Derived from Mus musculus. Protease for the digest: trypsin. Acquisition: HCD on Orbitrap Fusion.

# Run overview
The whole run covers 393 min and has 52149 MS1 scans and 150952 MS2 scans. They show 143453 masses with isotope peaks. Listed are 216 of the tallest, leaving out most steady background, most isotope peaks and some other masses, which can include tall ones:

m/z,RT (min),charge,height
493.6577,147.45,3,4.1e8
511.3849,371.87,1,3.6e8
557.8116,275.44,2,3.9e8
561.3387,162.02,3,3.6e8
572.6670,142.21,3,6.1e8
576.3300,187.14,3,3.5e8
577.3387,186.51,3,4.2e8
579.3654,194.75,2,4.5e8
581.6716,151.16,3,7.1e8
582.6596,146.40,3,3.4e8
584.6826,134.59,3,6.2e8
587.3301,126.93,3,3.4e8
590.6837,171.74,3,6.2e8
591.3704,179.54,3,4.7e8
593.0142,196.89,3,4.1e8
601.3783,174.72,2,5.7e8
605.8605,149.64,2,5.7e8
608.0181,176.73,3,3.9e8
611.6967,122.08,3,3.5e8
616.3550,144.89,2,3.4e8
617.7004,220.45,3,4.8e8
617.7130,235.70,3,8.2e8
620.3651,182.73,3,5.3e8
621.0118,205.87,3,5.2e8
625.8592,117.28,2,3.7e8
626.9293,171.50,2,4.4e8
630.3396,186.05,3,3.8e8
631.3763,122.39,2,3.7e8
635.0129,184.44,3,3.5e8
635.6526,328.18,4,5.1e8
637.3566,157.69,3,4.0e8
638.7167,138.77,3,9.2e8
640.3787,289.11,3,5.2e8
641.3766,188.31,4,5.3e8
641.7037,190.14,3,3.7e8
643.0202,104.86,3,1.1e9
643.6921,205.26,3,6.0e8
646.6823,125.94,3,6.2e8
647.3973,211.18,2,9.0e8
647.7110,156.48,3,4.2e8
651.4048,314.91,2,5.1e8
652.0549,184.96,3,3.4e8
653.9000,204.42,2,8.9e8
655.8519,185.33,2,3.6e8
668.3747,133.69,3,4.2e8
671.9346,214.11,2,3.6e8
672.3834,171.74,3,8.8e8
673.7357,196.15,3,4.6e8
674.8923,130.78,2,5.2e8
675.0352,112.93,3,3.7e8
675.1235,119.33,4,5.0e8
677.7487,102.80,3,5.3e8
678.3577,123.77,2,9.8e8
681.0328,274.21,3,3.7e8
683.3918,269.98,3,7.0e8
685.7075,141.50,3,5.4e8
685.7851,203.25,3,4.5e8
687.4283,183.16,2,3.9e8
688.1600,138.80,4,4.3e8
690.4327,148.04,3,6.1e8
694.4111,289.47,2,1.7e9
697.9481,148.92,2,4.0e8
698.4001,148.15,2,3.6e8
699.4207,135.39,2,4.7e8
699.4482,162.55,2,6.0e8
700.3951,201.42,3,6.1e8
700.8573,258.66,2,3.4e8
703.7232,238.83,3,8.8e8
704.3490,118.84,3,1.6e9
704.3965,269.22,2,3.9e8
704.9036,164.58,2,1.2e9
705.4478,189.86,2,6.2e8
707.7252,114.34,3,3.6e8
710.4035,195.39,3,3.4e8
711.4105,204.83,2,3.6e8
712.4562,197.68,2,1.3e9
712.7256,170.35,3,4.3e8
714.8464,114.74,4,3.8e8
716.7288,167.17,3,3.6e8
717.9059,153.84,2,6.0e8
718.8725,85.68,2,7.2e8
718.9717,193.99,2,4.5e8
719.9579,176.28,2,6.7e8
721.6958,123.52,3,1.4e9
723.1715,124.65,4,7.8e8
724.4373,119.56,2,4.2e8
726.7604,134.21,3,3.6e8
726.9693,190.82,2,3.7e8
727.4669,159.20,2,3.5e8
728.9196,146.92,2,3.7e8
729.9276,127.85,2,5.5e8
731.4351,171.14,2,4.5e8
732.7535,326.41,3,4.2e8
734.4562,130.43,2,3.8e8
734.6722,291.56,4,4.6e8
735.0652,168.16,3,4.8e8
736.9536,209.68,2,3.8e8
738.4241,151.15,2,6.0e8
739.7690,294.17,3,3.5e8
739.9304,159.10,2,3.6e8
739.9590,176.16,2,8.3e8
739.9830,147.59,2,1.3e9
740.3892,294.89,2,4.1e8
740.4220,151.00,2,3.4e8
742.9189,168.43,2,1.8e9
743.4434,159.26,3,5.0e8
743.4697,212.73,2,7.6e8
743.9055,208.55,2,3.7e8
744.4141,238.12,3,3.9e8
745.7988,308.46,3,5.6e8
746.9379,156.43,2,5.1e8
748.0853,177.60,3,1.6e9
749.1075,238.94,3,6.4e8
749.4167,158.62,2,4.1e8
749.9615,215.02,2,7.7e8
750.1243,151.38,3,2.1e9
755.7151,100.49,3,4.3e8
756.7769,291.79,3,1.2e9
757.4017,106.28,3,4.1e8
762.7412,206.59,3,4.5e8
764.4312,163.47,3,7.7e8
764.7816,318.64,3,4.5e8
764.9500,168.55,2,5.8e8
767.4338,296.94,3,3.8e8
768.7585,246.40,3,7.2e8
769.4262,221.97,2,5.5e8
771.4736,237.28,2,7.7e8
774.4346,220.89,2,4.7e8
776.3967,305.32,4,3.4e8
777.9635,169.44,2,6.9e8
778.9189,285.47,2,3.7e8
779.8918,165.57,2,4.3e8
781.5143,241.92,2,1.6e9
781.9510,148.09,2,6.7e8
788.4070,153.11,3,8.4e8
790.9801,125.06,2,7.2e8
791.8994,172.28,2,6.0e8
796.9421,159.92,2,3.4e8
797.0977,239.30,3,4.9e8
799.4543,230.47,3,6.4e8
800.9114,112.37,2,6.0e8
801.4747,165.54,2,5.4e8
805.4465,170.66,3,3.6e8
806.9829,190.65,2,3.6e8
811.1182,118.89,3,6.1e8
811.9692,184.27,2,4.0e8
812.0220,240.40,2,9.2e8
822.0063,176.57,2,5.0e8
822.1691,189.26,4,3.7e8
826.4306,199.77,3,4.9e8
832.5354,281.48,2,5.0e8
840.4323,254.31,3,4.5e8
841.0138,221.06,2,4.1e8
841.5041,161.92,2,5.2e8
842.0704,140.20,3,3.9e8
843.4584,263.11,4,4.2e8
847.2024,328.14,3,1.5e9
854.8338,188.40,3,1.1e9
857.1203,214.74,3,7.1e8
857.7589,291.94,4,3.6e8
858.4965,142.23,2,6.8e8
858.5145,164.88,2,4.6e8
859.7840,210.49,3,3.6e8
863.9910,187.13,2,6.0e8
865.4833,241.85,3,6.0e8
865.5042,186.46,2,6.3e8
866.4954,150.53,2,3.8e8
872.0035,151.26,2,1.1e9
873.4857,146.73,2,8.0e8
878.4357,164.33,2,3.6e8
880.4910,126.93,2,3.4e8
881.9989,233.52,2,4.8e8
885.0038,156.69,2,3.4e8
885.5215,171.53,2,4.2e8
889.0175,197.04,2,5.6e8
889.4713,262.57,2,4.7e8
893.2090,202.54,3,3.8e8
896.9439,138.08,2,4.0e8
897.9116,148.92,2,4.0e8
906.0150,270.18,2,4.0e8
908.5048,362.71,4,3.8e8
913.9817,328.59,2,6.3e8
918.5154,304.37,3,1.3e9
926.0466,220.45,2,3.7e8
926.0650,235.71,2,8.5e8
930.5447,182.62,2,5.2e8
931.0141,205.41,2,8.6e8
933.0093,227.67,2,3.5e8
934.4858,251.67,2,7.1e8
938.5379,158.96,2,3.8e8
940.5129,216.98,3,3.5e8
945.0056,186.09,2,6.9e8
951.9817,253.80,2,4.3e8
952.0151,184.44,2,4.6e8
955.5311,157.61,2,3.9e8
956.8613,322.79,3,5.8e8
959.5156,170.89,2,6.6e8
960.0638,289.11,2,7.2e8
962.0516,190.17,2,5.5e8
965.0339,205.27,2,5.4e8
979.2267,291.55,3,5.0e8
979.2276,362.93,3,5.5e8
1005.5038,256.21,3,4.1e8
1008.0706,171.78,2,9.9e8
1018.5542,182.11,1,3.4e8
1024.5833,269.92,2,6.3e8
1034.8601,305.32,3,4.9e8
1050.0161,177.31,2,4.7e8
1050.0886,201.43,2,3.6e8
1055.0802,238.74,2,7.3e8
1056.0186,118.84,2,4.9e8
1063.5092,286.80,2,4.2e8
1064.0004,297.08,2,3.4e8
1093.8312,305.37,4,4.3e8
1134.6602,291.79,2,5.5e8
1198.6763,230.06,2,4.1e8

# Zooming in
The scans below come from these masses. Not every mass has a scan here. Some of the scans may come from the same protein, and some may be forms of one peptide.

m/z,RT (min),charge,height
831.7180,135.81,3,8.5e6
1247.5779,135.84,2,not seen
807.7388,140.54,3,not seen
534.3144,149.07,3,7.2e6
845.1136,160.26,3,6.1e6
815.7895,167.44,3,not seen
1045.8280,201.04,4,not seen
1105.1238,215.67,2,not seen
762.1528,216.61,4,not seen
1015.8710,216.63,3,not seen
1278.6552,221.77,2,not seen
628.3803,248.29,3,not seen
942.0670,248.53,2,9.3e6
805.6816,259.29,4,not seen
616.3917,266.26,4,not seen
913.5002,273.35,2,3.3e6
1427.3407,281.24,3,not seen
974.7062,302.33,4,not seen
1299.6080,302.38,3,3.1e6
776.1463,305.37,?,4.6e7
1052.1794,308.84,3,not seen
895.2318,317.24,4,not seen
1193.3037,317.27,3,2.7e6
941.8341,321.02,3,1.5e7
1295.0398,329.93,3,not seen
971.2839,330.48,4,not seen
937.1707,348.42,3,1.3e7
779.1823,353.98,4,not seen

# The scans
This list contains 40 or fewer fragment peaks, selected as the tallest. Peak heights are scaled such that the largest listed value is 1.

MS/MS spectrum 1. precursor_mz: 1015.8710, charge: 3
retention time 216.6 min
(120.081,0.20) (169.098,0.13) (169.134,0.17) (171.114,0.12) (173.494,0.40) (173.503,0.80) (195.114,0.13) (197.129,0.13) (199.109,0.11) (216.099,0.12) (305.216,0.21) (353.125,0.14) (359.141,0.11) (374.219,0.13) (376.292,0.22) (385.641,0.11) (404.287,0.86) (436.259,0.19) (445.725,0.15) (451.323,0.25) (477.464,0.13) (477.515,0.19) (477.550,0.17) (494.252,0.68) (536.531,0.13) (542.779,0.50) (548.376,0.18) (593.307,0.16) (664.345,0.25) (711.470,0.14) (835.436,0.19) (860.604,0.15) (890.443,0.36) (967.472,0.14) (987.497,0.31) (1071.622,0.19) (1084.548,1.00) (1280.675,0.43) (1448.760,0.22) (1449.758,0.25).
Best candidate: [+304.2071]-VPPLQSSGPAC[+57.0215]PTPAPVPPPEAPSSFR via the M+1 peak
Confidence in the match: 85%
Marked peaks: 593.307 is y5; 664.345 is y6; 890.443 is y8; 445.725 is y8++; 987.497 is y9; 494.252 is y9++; 1084.548 is y10; 542.779 is y10++; 1280.675 is y12; 1448.760 is y14; 404.287 is b1; 711.470 is b4; 376.292 is a1; 169.098 is PA internal; 169.134 is PV-CO internal; 171.114 is PT-CO internal; 195.114 is PP internal; 197.129 is PV internal; 199.109 is PT internal; 216.099 is QS internal; 359.141 is C[+57.0215]PT internal; 436.259 is PPLQ internal; 120.081 is immonium F; 305.216 is tag ion; 1449.758 is y14 M+1

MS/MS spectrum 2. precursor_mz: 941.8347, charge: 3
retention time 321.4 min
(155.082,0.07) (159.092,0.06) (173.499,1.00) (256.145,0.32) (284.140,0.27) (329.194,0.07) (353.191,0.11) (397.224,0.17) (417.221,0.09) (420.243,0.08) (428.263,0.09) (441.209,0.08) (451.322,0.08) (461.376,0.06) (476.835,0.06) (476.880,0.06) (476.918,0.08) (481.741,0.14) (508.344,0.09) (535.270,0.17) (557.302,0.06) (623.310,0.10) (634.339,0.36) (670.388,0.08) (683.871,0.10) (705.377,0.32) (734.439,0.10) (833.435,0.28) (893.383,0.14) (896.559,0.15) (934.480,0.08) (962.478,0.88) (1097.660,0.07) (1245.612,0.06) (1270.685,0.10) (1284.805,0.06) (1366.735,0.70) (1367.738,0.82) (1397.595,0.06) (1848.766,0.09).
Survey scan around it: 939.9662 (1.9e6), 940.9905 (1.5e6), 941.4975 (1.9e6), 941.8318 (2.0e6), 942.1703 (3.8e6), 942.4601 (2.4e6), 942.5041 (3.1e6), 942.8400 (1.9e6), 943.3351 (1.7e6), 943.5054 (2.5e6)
Best candidate: [+304.2071]-DDVAQEPWLVPGSNDLLLEVGPR
Confidence in the match: 99%
Marked peaks: 329.194 is y3; 428.263 is y4; 557.302 is y5; 670.388 is y6; 896.559 is y8; 1366.735 is y13; 683.871 is y13++; 420.243 is b1; 535.270 is b2; 634.339 is b3; 705.377 is b4; 833.435 is b5; 962.478 is b6; 1245.612 is b8; 934.480 is a6; 155.082 is PG internal; 256.145 is PW-CO internal; 284.140 is PW internal; 397.224 is PWL internal; 159.092 is immonium W; 1367.738 is y13 M+1

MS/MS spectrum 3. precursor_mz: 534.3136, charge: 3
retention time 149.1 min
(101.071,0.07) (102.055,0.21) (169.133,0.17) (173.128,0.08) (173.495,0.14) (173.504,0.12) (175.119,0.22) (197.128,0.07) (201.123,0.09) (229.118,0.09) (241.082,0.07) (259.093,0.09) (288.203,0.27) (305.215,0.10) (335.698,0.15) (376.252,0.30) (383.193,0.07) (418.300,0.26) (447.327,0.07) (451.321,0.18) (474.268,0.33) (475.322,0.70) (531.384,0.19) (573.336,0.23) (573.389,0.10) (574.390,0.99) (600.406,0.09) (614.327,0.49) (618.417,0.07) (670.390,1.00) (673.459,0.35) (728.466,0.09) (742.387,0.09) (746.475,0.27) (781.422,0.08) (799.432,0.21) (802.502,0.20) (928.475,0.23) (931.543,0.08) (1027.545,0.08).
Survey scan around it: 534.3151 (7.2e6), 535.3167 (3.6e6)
Best candidate: [+304.2071]-AVVVEEPVGELR
Confidence in the match: 99%
Marked peaks: 175.119 is y1; 288.203 is y2; 474.268 is y4; 573.336 is y5; 670.390 is y6; 335.698 is y6++; 799.432 is y7; 928.475 is y8; 1027.545 is y9; 376.252 is b1; 475.322 is b2; 574.390 is b3; 673.459 is b4; 802.502 is b5; 931.543 is b6; 781.422 is y7-H2O; 447.327 is a2; 169.133 is PV-CO internal; 197.128 is PV internal; 201.123 is VE-CO internal; 229.118 is VE internal; 241.082 is EE-H2O internal; 259.093 is EE internal; 383.193 is EPVG internal; 102.055 is immonium E; 305.215 is tag ion

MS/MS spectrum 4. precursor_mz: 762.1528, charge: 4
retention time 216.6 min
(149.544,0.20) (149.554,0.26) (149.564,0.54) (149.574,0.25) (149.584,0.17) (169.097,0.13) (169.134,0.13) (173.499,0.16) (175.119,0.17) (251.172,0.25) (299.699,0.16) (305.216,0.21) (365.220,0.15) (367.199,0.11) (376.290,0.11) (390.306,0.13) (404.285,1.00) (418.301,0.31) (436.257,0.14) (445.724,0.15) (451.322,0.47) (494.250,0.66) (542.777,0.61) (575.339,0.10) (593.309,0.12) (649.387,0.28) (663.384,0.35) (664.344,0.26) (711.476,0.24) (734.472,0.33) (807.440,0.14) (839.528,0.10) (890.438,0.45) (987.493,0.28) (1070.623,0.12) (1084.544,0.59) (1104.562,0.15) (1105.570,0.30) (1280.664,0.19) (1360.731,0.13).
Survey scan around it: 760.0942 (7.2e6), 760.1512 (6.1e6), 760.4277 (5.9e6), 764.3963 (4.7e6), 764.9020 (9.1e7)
Best candidate: [+304.2071]-VPPLQSSGPAC[+57.0215]PTPAPVPPPEAPSSFR via the M+1 peak
Confidence in the match: 90%
Marked peaks: 175.119 is y1; 593.309 is y5; 664.344 is y6; 890.438 is y8; 445.724 is y8++; 987.493 is y9; 494.250 is y9++; 1084.544 is y10; 542.777 is y10++; 1280.664 is y12; 404.285 is b1; 711.476 is b4; 839.528 is b5; 1070.623 is b8; 376.290 is a1; 169.097 is PA internal; 365.220 is PAPV internal; 367.199 is PTPA internal; 436.257 is PPLQ internal; 305.216 is tag ion

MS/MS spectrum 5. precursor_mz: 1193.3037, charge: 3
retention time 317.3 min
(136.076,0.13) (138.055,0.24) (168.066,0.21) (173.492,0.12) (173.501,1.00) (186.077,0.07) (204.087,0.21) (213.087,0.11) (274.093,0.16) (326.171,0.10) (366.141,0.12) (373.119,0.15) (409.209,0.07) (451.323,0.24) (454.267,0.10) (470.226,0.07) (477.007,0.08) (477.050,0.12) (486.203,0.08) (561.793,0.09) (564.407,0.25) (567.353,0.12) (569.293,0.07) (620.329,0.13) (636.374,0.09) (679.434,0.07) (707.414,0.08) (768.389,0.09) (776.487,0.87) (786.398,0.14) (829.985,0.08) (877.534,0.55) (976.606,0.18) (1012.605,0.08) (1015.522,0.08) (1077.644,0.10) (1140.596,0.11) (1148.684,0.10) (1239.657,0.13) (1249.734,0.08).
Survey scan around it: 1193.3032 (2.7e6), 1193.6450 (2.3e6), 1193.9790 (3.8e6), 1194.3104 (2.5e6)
Best candidate: VGTETVQAPGSLVISAYAVC[+57.0215]PDITATVTPDLK[+304.2071]
Confidence in the match: 90%
Marked peaks: 451.323 is y1; 564.407 is y2; 679.434 is y3; 776.487 is y4; 877.534 is y5; 976.606 is y6; 1077.644 is y7; 1148.684 is y8; 1249.734 is y9; 786.398 is b8; 1140.596 is b12; 1239.657 is b13; 470.226 is b5-H2O; 569.293 is b6-H2O; 768.389 is b8-H2O; 213.087 is PD internal; 326.171 is PDI internal; 373.119 is C[+57.0215]PD internal; 454.267 is PGSLV internal; 486.203 is C[+57.0215]PDI internal; 567.353 is PGSLVI internal; 136.076 is immonium Y

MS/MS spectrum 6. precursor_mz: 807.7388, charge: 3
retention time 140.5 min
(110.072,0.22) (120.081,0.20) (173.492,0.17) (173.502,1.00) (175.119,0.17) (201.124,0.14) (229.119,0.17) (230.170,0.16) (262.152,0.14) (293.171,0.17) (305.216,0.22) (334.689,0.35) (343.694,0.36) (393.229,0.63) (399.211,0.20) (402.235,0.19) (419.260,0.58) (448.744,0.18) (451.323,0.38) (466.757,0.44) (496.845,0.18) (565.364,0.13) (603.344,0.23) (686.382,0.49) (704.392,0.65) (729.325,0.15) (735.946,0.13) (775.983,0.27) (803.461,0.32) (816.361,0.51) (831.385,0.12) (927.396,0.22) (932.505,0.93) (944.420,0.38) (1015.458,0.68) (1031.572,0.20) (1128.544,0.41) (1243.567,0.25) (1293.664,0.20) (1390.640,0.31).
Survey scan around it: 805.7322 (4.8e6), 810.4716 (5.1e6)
Best candidate: [+304.2071]-NPSTVEVFDLAQSNSEHSR
Confidence in the match: 99%
Marked peaks: 175.119 is y1; 262.152 is y2; 399.211 is y3; 729.325 is y6; 816.361 is y7; 944.420 is y8; 1015.458 is y9; 1128.544 is y10; 1243.567 is y11; 1390.640 is y12; 419.260 is b1; 603.344 is b3; 704.392 is b4; 803.461 is b5; 932.505 is b6; 1031.572 is b7; 1293.664 is b9; 927.396 is y8-NH3; 686.382 is b4-H2O; 201.124 is TV internal; 229.119 is VE internal; 110.072 is immonium H; 120.081 is immonium F; 305.216 is tag ion

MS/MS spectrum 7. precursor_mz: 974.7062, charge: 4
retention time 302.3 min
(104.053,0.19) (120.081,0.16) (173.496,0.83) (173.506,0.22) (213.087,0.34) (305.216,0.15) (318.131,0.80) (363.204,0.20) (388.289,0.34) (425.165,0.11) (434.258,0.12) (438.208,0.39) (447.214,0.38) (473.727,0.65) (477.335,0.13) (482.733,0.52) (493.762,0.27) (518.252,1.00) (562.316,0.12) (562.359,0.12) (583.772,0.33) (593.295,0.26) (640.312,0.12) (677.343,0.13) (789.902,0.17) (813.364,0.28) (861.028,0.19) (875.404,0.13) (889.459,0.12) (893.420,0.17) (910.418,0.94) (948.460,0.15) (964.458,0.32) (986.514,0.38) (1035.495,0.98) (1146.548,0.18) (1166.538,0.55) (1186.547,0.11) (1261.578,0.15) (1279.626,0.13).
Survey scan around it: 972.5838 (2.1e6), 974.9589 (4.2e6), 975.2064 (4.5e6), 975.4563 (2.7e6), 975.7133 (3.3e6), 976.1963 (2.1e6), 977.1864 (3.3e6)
Best candidate: [+304.2071]-EQDDTAAMLADFIDC[+57.0215]PPDDEK[+304.2071]PPPATEPDS
Confidence in the match: 90%
Marked peaks: 318.131 is y3; 813.364 is y8; 910.418 is y9; 948.460 is y15++; 434.258 is b1; 562.316 is b2; 677.343 is b3; 893.420 is b5; 964.458 is b6; 1035.495 is b7; 1166.538 is b8; 1279.626 is b9; 875.404 is b5-H2O; 213.087 is PD internal; 363.204 is PPPA internal; 425.165 is PPDD internal; 593.295 is PPPATE internal; 889.459 is PDDEK[+304.2071] internal; 986.514 is PPDDEK[+304.2071] internal; 104.053 is immonium M; 120.081 is immonium F; 305.216 is tag ion

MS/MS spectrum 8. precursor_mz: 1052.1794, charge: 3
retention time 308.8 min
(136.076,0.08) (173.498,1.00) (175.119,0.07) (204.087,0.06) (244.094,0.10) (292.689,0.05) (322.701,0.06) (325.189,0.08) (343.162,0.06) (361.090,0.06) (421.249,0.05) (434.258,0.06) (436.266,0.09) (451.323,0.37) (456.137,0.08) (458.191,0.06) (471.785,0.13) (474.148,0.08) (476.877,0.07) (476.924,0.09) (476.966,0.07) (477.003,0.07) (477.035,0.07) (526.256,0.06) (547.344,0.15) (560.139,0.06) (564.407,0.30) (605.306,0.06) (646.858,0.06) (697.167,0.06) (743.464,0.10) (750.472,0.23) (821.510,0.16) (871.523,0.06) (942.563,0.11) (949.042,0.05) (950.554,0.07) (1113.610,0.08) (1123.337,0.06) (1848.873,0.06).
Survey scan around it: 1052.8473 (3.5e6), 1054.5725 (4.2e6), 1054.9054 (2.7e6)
Best candidate: [+304.2071]-ELPVQAYWEADLEDELQTDGSQASR
Confidence in the match: 90%
Marked peaks: 175.119 is y1; 605.306 is y6; 434.258 is b1; 547.344 is b2; 743.464 is b4; 871.523 is b5; 942.563 is b6; 136.076 is immonium Y

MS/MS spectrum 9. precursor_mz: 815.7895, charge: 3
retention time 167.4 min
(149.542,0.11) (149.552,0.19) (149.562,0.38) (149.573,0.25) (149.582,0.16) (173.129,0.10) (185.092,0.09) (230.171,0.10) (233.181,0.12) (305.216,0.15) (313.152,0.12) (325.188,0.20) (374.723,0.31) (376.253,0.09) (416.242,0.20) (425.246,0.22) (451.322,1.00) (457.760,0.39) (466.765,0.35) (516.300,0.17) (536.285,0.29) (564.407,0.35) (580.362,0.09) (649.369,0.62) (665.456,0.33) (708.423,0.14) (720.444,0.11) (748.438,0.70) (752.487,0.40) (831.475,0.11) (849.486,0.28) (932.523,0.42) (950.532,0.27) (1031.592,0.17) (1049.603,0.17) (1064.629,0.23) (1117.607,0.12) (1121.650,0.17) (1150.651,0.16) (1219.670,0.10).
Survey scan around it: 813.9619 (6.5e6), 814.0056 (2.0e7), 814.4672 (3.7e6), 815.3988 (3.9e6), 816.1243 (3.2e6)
Best candidate: [+304.2071]-AC[+57.0215]LVTTVTSSGPSQSTIK[+304.2071]
Confidence in the match: 99%
Marked peaks: 451.322 is y1; 564.407 is y2; 665.456 is y3; 752.487 is y4; 1064.629 is y7; 1121.650 is y8; 376.253 is b1; 536.285 is b2; 649.369 is b3; 748.438 is b4; 849.486 is b5; 950.532 is b6; 1049.603 is b7; 1150.651 is b8; 831.475 is b5-H2O; 932.523 is b6-H2O; 1031.592 is b7-H2O; 1219.670 is b9-H2O; 720.444 is a4; 185.092 is PS internal; 313.152 is PSQ internal; 305.216 is tag ion

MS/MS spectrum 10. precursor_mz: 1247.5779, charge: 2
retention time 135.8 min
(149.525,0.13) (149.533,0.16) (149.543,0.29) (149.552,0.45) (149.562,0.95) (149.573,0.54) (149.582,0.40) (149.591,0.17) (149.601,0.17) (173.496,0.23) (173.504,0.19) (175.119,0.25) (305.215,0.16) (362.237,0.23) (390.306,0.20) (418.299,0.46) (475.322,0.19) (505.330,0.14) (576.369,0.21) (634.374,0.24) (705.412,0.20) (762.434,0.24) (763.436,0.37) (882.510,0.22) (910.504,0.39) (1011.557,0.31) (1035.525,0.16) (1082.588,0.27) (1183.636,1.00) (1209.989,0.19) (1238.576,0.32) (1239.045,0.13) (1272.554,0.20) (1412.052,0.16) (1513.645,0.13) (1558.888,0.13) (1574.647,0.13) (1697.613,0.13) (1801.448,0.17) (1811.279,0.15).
Best candidate: [+304.2071]-GLTESQDADQASESMFTSER via the M+1 peak
Confidence in the match: 90%
Marked peaks: 175.119 is y1; 1272.554 is y11; 362.237 is b1; 475.322 is b2; 576.369 is b3; 705.412 is b4; 1035.525 is b7; 305.215 is tag ion

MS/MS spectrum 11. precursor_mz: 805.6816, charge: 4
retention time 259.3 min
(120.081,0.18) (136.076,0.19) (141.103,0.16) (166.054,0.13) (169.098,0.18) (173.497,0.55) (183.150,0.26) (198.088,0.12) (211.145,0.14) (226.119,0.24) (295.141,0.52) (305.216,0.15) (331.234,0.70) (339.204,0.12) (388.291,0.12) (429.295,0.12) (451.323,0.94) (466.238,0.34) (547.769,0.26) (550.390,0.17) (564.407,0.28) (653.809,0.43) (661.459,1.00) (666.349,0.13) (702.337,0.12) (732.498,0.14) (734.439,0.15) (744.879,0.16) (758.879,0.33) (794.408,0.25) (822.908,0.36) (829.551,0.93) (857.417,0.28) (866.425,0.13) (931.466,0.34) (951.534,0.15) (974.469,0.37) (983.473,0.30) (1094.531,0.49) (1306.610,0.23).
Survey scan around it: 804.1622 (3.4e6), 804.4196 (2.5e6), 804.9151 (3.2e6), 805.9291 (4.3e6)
Best candidate: [+304.2071]-MTEQHYPDPIQSFSPQSIPAPLK[+304.2071]
Confidence in the match: 99%
Marked peaks: 451.323 is y1; 564.407 is y2; 661.459 is y3; 331.234 is y3++; 732.498 is y4; 829.551 is y5; 666.349 is b3; 794.408 is b4; 931.466 is b5; 466.238 is b5++; 1094.531 is b6; 547.769 is b6++; 1306.610 is b8; 653.809 is b8++; 702.337 is b9++; 758.879 is b10++; 822.908 is b11++; 866.425 is b12++; 983.473 is b14++; 857.417 is b12-H2O++; 974.469 is b14-H2O++; 141.103 is PA-CO internal; 169.098 is PA internal; 183.150 is PI-CO internal; 211.145 is PI internal; 226.119 is PQ internal; 339.204 is PIQ internal; 120.081 is immonium F; 136.076 is immonium Y; 305.216 is tag ion

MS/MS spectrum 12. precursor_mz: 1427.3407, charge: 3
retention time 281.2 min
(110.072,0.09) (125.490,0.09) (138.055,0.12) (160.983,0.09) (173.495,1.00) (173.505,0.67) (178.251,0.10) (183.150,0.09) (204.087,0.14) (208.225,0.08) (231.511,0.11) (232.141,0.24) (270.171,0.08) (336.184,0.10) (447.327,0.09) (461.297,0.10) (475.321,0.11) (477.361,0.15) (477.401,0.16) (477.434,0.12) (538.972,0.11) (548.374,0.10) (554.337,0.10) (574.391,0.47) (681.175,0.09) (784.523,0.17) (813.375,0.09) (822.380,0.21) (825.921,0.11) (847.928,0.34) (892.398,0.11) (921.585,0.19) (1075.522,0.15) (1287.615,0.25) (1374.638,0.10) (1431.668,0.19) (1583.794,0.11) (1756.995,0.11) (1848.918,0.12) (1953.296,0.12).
Best candidate: [+304.2071]-GLVPLHWADDDGNPTEQYPLNPN[+0.9840]GSPGGIAGIC[+57.0215]SQDGR
Confidence in the match: 90%
Marked peaks: 232.141 is y2; 892.398 is y8; 1287.615 is y13; 1374.638 is y14; 1431.668 is y15; 822.380 is y17++; 475.321 is b2; 574.391 is b3; 784.523 is b5; 921.585 is b6; 461.297 is b6++; 554.337 is b7++; 847.928 is b13++; 1075.522 is b17++; 813.375 is y17-H2O++; 447.327 is a2; 110.072 is immonium H

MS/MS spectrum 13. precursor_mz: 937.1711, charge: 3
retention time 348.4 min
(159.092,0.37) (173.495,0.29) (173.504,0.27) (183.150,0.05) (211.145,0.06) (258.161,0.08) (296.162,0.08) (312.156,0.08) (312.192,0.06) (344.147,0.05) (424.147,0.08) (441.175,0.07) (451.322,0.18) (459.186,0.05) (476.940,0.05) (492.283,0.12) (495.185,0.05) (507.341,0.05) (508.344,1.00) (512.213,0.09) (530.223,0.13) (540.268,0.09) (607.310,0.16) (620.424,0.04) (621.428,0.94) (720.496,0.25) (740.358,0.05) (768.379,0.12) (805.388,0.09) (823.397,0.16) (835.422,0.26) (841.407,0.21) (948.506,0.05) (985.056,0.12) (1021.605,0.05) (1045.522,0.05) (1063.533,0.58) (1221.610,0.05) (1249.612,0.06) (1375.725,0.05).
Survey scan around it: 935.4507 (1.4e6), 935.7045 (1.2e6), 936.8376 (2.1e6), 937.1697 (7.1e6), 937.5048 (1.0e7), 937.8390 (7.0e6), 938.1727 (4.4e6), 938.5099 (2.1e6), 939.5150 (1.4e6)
Best candidate: TGQGDAPLTPPTPVDLDLDWVLGK[+304.2071]
Confidence in the match: 90%
Marked peaks: 451.322 is y1; 508.344 is y2; 621.428 is y3; 720.496 is y4; 1021.605 is y6; 985.056 is y15++; 459.186 is b5; 530.223 is b6; 740.358 is b8; 841.407 is b9; 441.175 is b5-H2O; 512.213 is b6-H2O; 823.397 is b9-H2O; 183.150 is PL-CO internal; 211.145 is PL internal; 296.162 is TPP internal; 312.156 is PVD internal; 312.192 is PLT internal; 344.147 is DLD internal; 492.283 is PPTPV internal; 540.268 is PVDLD internal; 607.310 is PPTPVD internal; 159.092 is immonium W

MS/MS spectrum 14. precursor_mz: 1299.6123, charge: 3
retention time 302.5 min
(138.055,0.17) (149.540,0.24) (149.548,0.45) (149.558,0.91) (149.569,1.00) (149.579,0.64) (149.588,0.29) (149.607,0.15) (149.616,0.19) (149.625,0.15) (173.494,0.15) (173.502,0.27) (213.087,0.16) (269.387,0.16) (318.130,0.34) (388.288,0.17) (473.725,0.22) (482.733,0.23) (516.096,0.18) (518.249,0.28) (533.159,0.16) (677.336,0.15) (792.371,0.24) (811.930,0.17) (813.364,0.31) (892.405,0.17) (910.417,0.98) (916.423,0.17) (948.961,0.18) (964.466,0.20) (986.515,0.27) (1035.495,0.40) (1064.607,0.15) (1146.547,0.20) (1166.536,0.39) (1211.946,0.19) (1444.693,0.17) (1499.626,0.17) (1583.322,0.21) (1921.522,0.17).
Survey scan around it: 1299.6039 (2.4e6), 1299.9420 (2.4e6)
Best candidate: [+304.2071]-EQDDTAAMLADFIDC[+57.0215]PPDDEK[+304.2071]PPPATEPDS via the M+1 peak
Confidence in the match: 90%
Marked peaks: 318.130 is y3; 813.364 is y8; 910.417 is y9; 792.371 is b4; 964.466 is b6; 1035.495 is b7; 1166.536 is b8; 892.405 is y9-H2O; 986.515 is PPDDEK[+304.2071] internal

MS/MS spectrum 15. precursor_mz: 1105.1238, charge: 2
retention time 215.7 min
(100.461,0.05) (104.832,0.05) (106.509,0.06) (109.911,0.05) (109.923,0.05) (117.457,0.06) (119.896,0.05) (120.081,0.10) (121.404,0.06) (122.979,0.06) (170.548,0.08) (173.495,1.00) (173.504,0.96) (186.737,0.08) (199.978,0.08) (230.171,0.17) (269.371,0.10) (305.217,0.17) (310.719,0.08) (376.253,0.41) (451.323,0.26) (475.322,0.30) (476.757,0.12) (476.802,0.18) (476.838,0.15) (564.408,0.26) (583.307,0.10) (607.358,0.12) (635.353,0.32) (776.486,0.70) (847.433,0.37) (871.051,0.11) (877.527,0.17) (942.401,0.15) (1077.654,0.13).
Relative to scan 5, this peptide measures about 1368.66 Da lighter. Recurring here: scan 5's y1, y2, y4, y5 and y7.
Best candidate: [+304.2071]-AVC[+57.0215]PDITATVTPDLK[+304.2071]
Confidence in the match: 99%
Marked peaks: 451.323 is y1; 564.408 is y2; 776.486 is y4; 877.527 is y5; 1077.654 is y7; 376.253 is b1; 475.322 is b2; 635.353 is b3; 847.433 is b5; 607.358 is a3; 305.217 is tag ion

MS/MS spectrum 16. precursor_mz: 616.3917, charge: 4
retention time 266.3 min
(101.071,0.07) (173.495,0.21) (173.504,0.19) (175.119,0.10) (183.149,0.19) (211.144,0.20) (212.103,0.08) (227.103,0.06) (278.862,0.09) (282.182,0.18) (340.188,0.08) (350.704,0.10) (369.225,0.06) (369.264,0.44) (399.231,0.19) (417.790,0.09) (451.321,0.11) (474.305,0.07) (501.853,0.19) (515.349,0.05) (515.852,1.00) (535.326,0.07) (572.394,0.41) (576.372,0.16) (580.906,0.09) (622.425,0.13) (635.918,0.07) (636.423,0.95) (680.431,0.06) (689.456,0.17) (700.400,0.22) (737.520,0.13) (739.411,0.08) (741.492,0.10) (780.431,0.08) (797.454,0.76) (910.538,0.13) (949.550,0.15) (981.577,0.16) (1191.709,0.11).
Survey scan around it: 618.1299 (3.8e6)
Best candidate: [+304.2071]-K[+304.2071]PPVLQPLALPPELSVR
Confidence in the match: 99%
Marked peaks: 175.119 is y1; 474.305 is y4; 700.400 is y6; 350.704 is y6++; 797.454 is y7; 399.231 is y7++; 910.538 is y8; 981.577 is y9; 1191.709 is y11; 737.520 is b1; 369.264 is b1++; 417.790 is b2++; 515.852 is b4++; 572.394 is b5++; 636.423 is b6++; 741.492 is b8++; 780.431 is y7-NH3; 183.149 is PL-CO internal; 211.144 is PL internal; 227.103 is PE internal; 282.182 is PLA internal; 340.188 is PEL internal; 535.326 is PPVLQ internal; 101.071 is immonium Q

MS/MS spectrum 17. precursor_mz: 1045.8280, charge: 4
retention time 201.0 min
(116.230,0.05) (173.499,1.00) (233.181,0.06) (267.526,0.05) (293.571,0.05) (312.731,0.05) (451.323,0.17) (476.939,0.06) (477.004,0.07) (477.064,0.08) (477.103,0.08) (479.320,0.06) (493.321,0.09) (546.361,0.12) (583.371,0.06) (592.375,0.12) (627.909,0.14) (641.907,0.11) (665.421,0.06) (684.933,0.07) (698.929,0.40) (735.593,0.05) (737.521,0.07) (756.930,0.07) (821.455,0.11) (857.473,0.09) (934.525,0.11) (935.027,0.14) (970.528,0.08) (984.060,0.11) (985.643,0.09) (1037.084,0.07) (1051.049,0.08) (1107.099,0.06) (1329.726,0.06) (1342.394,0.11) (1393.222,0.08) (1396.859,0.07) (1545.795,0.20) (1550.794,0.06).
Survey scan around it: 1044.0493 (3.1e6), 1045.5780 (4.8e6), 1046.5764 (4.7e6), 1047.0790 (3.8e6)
Best candidate: [+304.2071]-K[+304.2071]TFPTVNPSTGEVIC[+57.0215]QVAEGNK[+304.2071]EDVDK[+304.2071] via the M+1 peak
Confidence in the match: 90%
Marked peaks: 451.323 is y1; 665.421 is y3; 756.930 is y8++; 821.455 is y9++; 970.528 is y12++; 1107.099 is y14++; 737.521 is b1; 985.643 is b3; 493.321 is b3++; 592.375 is b5++; 641.907 is b6++; 1396.859 is b7; 698.929 is b7++; 934.525 is b12++; 984.060 is b13++; 583.371 is b5-H2O++; 935.027 is b12++ M+1

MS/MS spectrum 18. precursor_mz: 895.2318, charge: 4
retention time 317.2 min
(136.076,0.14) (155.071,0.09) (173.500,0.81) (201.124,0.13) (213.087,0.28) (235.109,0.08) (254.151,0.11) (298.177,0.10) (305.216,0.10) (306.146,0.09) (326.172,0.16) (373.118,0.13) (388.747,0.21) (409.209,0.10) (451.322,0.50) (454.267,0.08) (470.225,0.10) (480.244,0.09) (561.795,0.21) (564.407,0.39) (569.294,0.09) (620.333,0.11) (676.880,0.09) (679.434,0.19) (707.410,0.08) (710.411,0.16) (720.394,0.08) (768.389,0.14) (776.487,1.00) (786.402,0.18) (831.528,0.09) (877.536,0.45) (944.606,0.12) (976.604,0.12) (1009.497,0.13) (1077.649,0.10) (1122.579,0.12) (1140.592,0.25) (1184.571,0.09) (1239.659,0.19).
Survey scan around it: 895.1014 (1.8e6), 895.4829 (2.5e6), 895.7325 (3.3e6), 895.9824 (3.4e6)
The same neutral mass as scan 5, in a different charge state and at about the same time. Shared peaks include that scan's b13, y1, y2, y3, y4, y5, y6 and y7.
Best candidate: VGTETVQAPGSLVISAYAVC[+57.0215]PDITATVTPDLK[+304.2071]
Confidence in the match: 90%
Marked peaks: 451.322 is y1; 564.407 is y2; 679.434 is y3; 776.487 is y4; 388.747 is y4++; 877.536 is y5; 976.604 is y6; 1077.649 is y7; 786.402 is b8; 1140.592 is b12; 1239.659 is b13; 470.225 is b5-H2O; 569.294 is b6-H2O; 768.389 is b8-H2O; 1009.497 is b11-H2O; 1122.579 is b12-H2O; 201.124 is TV internal; 213.087 is PD internal; 235.109 is AY internal; 298.177 is VTP internal; 306.146 is AYA internal; 326.172 is PDI internal; 373.118 is C[+57.0215]PD internal; 454.267 is PGSLV internal; 136.076 is immonium Y; 305.216 is tag ion

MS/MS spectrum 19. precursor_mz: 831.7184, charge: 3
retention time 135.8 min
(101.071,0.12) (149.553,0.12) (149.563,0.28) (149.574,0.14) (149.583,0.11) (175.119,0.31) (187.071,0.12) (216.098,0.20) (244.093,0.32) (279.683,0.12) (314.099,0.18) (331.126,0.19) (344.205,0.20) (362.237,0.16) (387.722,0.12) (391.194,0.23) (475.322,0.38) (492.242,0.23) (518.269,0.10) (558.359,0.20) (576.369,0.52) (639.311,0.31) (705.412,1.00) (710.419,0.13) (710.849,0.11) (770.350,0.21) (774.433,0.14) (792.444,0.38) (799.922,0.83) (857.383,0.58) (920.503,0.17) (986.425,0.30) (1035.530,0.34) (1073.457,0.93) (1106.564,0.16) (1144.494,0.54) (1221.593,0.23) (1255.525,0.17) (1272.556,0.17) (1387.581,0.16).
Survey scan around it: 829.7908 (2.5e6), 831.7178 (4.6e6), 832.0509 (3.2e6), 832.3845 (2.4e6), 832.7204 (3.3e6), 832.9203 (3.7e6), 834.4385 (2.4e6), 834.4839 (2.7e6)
Best candidate: [+304.2071]-GLTESQDADQASESMFTSER
Confidence in the match: 99%
Marked peaks: 175.119 is y1; 391.194 is y3; 492.242 is y4; 639.311 is y5; 770.350 is y6; 857.383 is y7; 986.425 is y8; 1073.457 is y9; 1144.494 is y10; 1272.556 is y11; 1387.581 is y12; 362.237 is b1; 475.322 is b2; 576.369 is b3; 705.412 is b4; 792.444 is b5; 920.503 is b6; 1035.530 is b7; 1106.564 is b8; 1221.593 is b9; 1255.525 is y11-NH3; 558.359 is b3-H2O; 774.433 is b5-H2O; 187.071 is DA internal; 216.098 is SQ internal; 244.093 is QD internal; 331.126 is SQD internal; 101.071 is immonium Q

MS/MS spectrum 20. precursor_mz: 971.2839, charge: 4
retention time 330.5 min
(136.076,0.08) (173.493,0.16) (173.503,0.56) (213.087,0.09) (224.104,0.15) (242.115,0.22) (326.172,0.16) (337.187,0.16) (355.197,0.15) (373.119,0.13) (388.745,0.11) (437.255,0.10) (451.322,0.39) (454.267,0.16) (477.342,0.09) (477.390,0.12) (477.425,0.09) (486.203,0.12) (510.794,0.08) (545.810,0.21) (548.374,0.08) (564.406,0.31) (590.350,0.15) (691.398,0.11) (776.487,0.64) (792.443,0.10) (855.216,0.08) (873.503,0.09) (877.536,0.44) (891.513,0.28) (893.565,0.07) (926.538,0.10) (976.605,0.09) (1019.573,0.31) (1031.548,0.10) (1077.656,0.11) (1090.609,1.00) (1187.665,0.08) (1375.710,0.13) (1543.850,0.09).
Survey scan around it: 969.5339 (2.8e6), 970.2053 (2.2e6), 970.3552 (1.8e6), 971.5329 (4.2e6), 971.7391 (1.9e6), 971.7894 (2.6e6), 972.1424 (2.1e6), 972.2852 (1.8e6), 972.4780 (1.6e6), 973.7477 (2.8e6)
Relative to scan 18, this peptide measures about 304.21 Da heavier. Recurring here: that scan's y1, y2, y4, y4++, y5, y6 and y7. Shifted by that mass: scan 18's b8 to 1090.609.
Best candidate: [+304.2071]-VGTETVQAPGSLVISAYAVC[+57.0215]PDITATVTPDLK[+304.2071]
Confidence in the match: 90%
Marked peaks: 451.322 is y1; 564.406 is y2; 776.487 is y4; 388.745 is y4++; 877.536 is y5; 976.605 is y6; 1077.656 is y7; 691.398 is b4; 792.443 is b5; 891.513 is b6; 1019.573 is b7; 1090.609 is b8; 1187.665 is b9; 873.503 is b6-H2O; 213.087 is PD internal; 224.104 is PGS-H2O internal; 242.115 is PGS internal; 326.172 is PDI internal; 355.197 is PGSL internal; 373.119 is C[+57.0215]PD internal; 454.267 is PGSLV internal; 486.203 is C[+57.0215]PDI internal; 136.076 is immonium Y

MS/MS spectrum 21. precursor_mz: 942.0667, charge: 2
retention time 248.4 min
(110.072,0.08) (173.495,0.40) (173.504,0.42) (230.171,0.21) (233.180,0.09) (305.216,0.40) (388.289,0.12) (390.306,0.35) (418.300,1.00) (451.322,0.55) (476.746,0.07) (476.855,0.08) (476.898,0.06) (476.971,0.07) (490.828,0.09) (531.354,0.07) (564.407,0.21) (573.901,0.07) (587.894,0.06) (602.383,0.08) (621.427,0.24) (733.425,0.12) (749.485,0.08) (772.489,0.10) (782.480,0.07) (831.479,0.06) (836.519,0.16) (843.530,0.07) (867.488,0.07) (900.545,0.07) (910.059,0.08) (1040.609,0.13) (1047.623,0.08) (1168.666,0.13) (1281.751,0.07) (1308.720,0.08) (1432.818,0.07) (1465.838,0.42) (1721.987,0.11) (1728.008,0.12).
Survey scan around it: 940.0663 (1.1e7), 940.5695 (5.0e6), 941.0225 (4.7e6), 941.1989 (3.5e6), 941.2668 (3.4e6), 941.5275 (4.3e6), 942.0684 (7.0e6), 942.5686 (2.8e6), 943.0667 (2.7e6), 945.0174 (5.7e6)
Best candidate: [+304.2071]-LPSLGAGFSQGLK[+304.2071]
Confidence in the match: 99%
Marked peaks: 451.322 is y1; 564.407 is y2; 621.427 is y3; 749.485 is y4; 836.519 is y5; 1040.609 is y7; 1168.666 is y9; 1281.751 is y10; 1465.838 is y12; 733.425 is y12++; 418.300 is b1; 602.383 is b3; 772.489 is b5; 843.530 is b6; 900.545 is b7; 1047.623 is b8; 1432.818 is b12; 390.306 is a1; 305.216 is tag ion

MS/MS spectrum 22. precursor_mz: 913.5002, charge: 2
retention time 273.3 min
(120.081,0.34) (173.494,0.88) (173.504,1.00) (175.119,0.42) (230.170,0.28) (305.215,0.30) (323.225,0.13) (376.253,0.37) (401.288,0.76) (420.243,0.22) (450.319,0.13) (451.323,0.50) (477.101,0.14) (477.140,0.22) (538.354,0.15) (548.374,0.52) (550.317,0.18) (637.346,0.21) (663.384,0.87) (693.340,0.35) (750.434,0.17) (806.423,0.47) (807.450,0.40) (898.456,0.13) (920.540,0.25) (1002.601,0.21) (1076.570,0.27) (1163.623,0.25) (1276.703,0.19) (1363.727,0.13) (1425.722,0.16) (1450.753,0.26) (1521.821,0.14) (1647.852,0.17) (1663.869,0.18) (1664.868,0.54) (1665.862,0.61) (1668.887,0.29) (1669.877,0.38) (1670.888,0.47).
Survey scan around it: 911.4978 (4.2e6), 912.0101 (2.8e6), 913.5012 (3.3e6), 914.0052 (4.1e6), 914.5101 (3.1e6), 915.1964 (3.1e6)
Best candidate: [+304.2071]-ASSSLGLQDFDLLR
Confidence in the match: 99%
Marked peaks: 175.119 is y1; 401.288 is y3; 663.384 is y5; 1076.570 is y9; 1276.703 is y11; 1363.727 is y12; 1450.753 is y13; 376.253 is b1; 550.317 is b3; 637.346 is b4; 750.434 is b5; 807.450 is b6; 920.540 is b7; 1163.623 is b9; 1425.722 is b11; 120.081 is immonium F; 305.215 is tag ion

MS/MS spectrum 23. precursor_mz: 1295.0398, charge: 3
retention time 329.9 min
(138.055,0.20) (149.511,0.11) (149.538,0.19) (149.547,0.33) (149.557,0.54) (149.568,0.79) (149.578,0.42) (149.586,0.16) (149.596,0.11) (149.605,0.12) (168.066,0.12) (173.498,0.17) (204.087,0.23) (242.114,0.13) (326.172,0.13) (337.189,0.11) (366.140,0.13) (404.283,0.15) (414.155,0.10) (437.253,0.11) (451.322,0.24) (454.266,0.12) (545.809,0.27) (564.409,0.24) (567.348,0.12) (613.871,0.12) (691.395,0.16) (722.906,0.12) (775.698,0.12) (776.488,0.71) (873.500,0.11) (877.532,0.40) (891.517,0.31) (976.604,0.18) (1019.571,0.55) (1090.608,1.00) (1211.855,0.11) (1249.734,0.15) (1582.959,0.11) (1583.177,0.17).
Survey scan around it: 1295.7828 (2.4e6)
Best candidate: [+304.2071]-VGTETVQAPGSLVISAYAVC[+57.0215]PDITATVTPDLK[+304.2071] via the M+1 peak
Confidence in the match: 90%
Marked peaks: 451.322 is y1; 564.409 is y2; 776.488 is y4; 877.532 is y5; 976.604 is y6; 1249.734 is y9; 404.283 is b1; 691.395 is b4; 891.517 is b6; 1019.571 is b7; 1090.608 is b8; 873.500 is b6-H2O; 242.114 is PGS internal; 326.172 is PDI internal; 454.266 is PGSLV internal; 567.348 is PGSLVI internal

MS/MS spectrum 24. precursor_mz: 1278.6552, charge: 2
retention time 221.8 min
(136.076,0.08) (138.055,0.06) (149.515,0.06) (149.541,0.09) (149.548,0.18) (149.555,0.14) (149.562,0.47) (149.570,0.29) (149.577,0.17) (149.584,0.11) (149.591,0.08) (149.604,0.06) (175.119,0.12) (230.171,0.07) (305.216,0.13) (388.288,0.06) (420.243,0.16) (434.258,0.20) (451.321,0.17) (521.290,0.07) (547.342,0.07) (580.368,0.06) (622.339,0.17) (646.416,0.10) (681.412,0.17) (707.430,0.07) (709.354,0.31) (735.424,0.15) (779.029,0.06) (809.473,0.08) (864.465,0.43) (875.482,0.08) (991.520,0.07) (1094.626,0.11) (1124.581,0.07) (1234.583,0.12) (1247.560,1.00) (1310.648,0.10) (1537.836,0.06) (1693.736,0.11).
Best candidate: [+304.2071]-ELVNDDEDIDWVQTEK[+304.2071]
Confidence in the match: 99%
Marked peaks: 451.321 is y1; 580.368 is y2; 681.412 is y3; 809.473 is y4; 1094.626 is y6; 434.258 is b1; 547.342 is b2; 646.416 is b3; 875.482 is b5; 1234.583 is b8; 305.216 is tag ion

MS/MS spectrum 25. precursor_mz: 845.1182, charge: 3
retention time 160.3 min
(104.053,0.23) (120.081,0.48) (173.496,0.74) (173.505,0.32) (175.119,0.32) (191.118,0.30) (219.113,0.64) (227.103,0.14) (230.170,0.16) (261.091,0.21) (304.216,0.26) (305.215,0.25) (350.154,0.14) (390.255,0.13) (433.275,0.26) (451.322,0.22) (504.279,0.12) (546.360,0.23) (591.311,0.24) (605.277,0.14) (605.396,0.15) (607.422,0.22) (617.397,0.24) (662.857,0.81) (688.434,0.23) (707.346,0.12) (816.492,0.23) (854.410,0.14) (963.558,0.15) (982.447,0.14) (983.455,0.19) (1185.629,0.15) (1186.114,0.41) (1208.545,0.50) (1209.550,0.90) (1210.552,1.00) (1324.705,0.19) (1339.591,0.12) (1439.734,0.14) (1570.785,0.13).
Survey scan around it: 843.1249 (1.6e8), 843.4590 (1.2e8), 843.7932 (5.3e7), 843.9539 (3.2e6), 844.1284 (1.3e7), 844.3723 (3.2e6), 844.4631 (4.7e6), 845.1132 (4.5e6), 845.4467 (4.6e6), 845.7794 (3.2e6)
Best candidate: [+304.2071]-QLAAQFMN[+0.9840]GSLSEEDK[+304.2071]R
Confidence in the match: 90%
Marked peaks: 175.119 is y1; 607.422 is y2; 304.216 is y2++; 1324.705 is y9; 662.857 is y9++; 1439.734 is y10; 1570.785 is y11; 433.275 is b1; 546.360 is b2; 617.397 is b3; 688.434 is b4; 816.492 is b5; 963.558 is b6; 104.053 is immonium M; 120.081 is immonium F; 305.215 is tag ion

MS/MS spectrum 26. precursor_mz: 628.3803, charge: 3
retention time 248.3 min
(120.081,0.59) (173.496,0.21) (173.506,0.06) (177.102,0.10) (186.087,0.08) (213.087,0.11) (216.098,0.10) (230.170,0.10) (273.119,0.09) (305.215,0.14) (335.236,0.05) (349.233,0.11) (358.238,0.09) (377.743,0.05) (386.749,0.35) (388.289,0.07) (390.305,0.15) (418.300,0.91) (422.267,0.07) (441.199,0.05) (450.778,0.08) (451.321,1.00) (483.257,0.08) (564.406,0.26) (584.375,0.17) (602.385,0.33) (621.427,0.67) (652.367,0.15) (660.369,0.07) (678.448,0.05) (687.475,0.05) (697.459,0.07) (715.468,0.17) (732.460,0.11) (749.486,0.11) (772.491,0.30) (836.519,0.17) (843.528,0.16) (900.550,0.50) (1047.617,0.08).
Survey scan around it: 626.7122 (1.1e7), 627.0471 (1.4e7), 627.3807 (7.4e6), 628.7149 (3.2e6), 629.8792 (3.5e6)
The same neutral mass as scan 21, in a different charge state and at about the same time. Recurring here: scan 21's b6, b7, b8, y1, y2, y3, y4 and y5.
Best candidate: [+304.2071]-LPSLGAGFSQGLK[+304.2071]
Confidence in the match: 99%
Marked peaks: 451.321 is y1; 564.406 is y2; 621.427 is y3; 749.486 is y4; 836.519 is y5; 418.300 is b1; 602.385 is b3; 715.468 is b4; 772.491 is b5; 843.528 is b6; 900.550 is b7; 1047.617 is b8; 732.460 is y4-NH3; 584.375 is b3-H2O; 697.459 is b4-H2O; 390.305 is a1; 687.475 is a4; 186.087 is QG internal; 216.098 is SQ internal; 273.119 is SQG internal; 483.257 is PSLGAG internal; 120.081 is immonium F; 305.215 is tag ion

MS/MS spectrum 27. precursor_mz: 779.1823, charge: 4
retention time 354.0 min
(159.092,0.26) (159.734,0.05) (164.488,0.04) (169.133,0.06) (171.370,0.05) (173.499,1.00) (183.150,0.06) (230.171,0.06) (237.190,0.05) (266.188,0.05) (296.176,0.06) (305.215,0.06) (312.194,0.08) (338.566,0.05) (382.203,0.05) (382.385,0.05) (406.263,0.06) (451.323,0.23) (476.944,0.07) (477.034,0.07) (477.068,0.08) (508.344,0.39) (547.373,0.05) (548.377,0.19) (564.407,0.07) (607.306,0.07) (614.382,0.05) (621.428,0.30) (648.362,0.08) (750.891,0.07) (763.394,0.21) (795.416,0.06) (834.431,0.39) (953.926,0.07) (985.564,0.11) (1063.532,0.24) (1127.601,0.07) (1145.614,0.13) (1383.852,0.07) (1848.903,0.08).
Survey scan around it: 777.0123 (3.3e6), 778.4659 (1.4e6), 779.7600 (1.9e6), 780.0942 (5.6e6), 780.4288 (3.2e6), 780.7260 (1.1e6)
Relative to scan 13, this peptide measures about 304.21 Da heavier. The peaks in common include that scan's y1, y2 and y3. Shifted by that mass: that scan's b5 to 763.394, b6 to 834.431, b9 to 1145.614.
Best candidate: [+304.2071]-TGQGDAPLTPPTPVDLDLDWVLGK[+304.2071]
Confidence in the match: 90%
Marked peaks: 451.323 is y1; 508.344 is y2; 621.428 is y3; 406.263 is b1; 648.362 is b4; 763.394 is b5; 834.431 is b6; 1145.614 is b9; 1127.601 is b9-H2O; 312.194 is PLT internal; 159.092 is immonium W; 305.215 is tag ion

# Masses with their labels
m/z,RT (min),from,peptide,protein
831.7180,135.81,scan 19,[+304.2071]-GLTESQDADQASESMFTSER,Bud23
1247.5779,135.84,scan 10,[+304.2071]-GLTESQDADQASESMFTSER via the M+1 peak,Bud23
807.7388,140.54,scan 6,[+304.2071]-NPSTVEVFDLAQSNSEHSR,Pfas
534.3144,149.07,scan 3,[+304.2071]-AVVVEEPVGELR,Pfas
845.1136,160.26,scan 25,[+304.2071]-QLAAQFMN[+0.9840]GSLSEEDK[+304.2071]R,Bid
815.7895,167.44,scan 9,[+304.2071]-AC[+57.0215]LVTTVTSSGPSQSTIK[+304.2071],Wdr11
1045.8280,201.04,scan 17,[+304.2071]-K[+304.2071]TFPTVNPSTGEVIC[+57.0215]QVAEGNK[+304.2071]EDVDK[+304.2071] via the M+1 peak,Aldh2
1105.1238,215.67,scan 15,[+304.2071]-AVC[+57.0215]PDITATVTPDLK[+304.2071],Pfas
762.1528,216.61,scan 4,[+304.2071]-VPPLQSSGPAC[+57.0215]PTPAPVPPPEAPSSFR via the M+1 peak,Pelp1
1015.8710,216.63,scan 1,[+304.2071]-VPPLQSSGPAC[+57.0215]PTPAPVPPPEAPSSFR via the M+1 peak,Pelp1
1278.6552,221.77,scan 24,[+304.2071]-ELVNDDEDIDWVQTEK[+304.2071],Prkci
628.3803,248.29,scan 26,[+304.2071]-LPSLGAGFSQGLK[+304.2071],Pelp1
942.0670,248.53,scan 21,[+304.2071]-LPSLGAGFSQGLK[+304.2071],Pelp1
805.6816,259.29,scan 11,[+304.2071]-MTEQHYPDPIQSFSPQSIPAPLK[+304.2071],Pfas
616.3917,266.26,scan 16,[+304.2071]-K[+304.2071]PPVLQPLALPPELSVR,Pfas
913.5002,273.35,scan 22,[+304.2071]-ASSSLGLQDFDLLR,Prkci
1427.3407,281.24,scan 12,[+304.2071]-GLVPLHWADDDGNPTEQYPLNPN[+0.9840]GSPGGIAGIC[+57.0215]SQDGR,Pfas
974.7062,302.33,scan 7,[+304.2071]-EQDDTAAMLADFIDC[+57.0215]PPDDEK[+304.2071]PPPATEPDS,Pelp1
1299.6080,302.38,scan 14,[+304.2071]-EQDDTAAMLADFIDC[+57.0215]PPDDEK[+304.2071]PPPATEPDS via the M+1 peak,Pelp1
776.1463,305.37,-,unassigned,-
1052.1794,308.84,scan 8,[+304.2071]-ELPVQAYWEADLEDELQTDGSQASR,Bid
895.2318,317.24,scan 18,VGTETVQAPGSLVISAYAVC[+57.0215]PDITATVTPDLK[+304.2071],Pfas
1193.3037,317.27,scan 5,VGTETVQAPGSLVISAYAVC[+57.0215]PDITATVTPDLK[+304.2071],Pfas
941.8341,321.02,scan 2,[+304.2071]-DDVAQEPWLVPGSNDLLLEVGPR,Pfas
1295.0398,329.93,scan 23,[+304.2071]-VGTETVQAPGSLVISAYAVC[+57.0215]PDITATVTPDLK[+304.2071] via the M+1 peak,Pfas
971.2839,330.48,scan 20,[+304.2071]-VGTETVQAPGSLVISAYAVC[+57.0215]PDITATVTPDLK[+304.2071],Pfas
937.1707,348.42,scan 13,TGQGDAPLTPPTPVDLDLDWVLGK[+304.2071],Pfas
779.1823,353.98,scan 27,[+304.2071]-TGQGDAPLTPPTPVDLDLDWVLGK[+304.2071],Pfas

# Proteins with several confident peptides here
- Scans 1, 4, 7, 14, 21 and 26: 3 peptides of Proline-, glutamic acid- and leucine-rich protein 1 (Pelp1, Q9DBD5). These scans cover residues 243-255, 636-662 and 1094-1123 of its 1123 residues.
- Scans 2, 3, 5, 6, 11, 12, 13, 15, 16, 18, 20, 23 and 27: 9 peptides of Phosphoribosylformylglycinamidine synthase (Pfas, Q5SUR0). These scans cover residues 71-93, 149-171, 213-231, 611-634, 645-661, 811-842, 996-1007 and 1252-1289 of its 1337 residues.
- Scans 8 and 25: 2 peptides of BH3-interacting domain death agonist (Bid, P70444). These scans cover residues 41-65 and 108-124 of its 195 residues.
- Scans 22 and 24: 2 peptides of Protein kinase C iota type (Prkci, Q62074). These scans cover residues 244-257 and 287-302 of its 595 residues.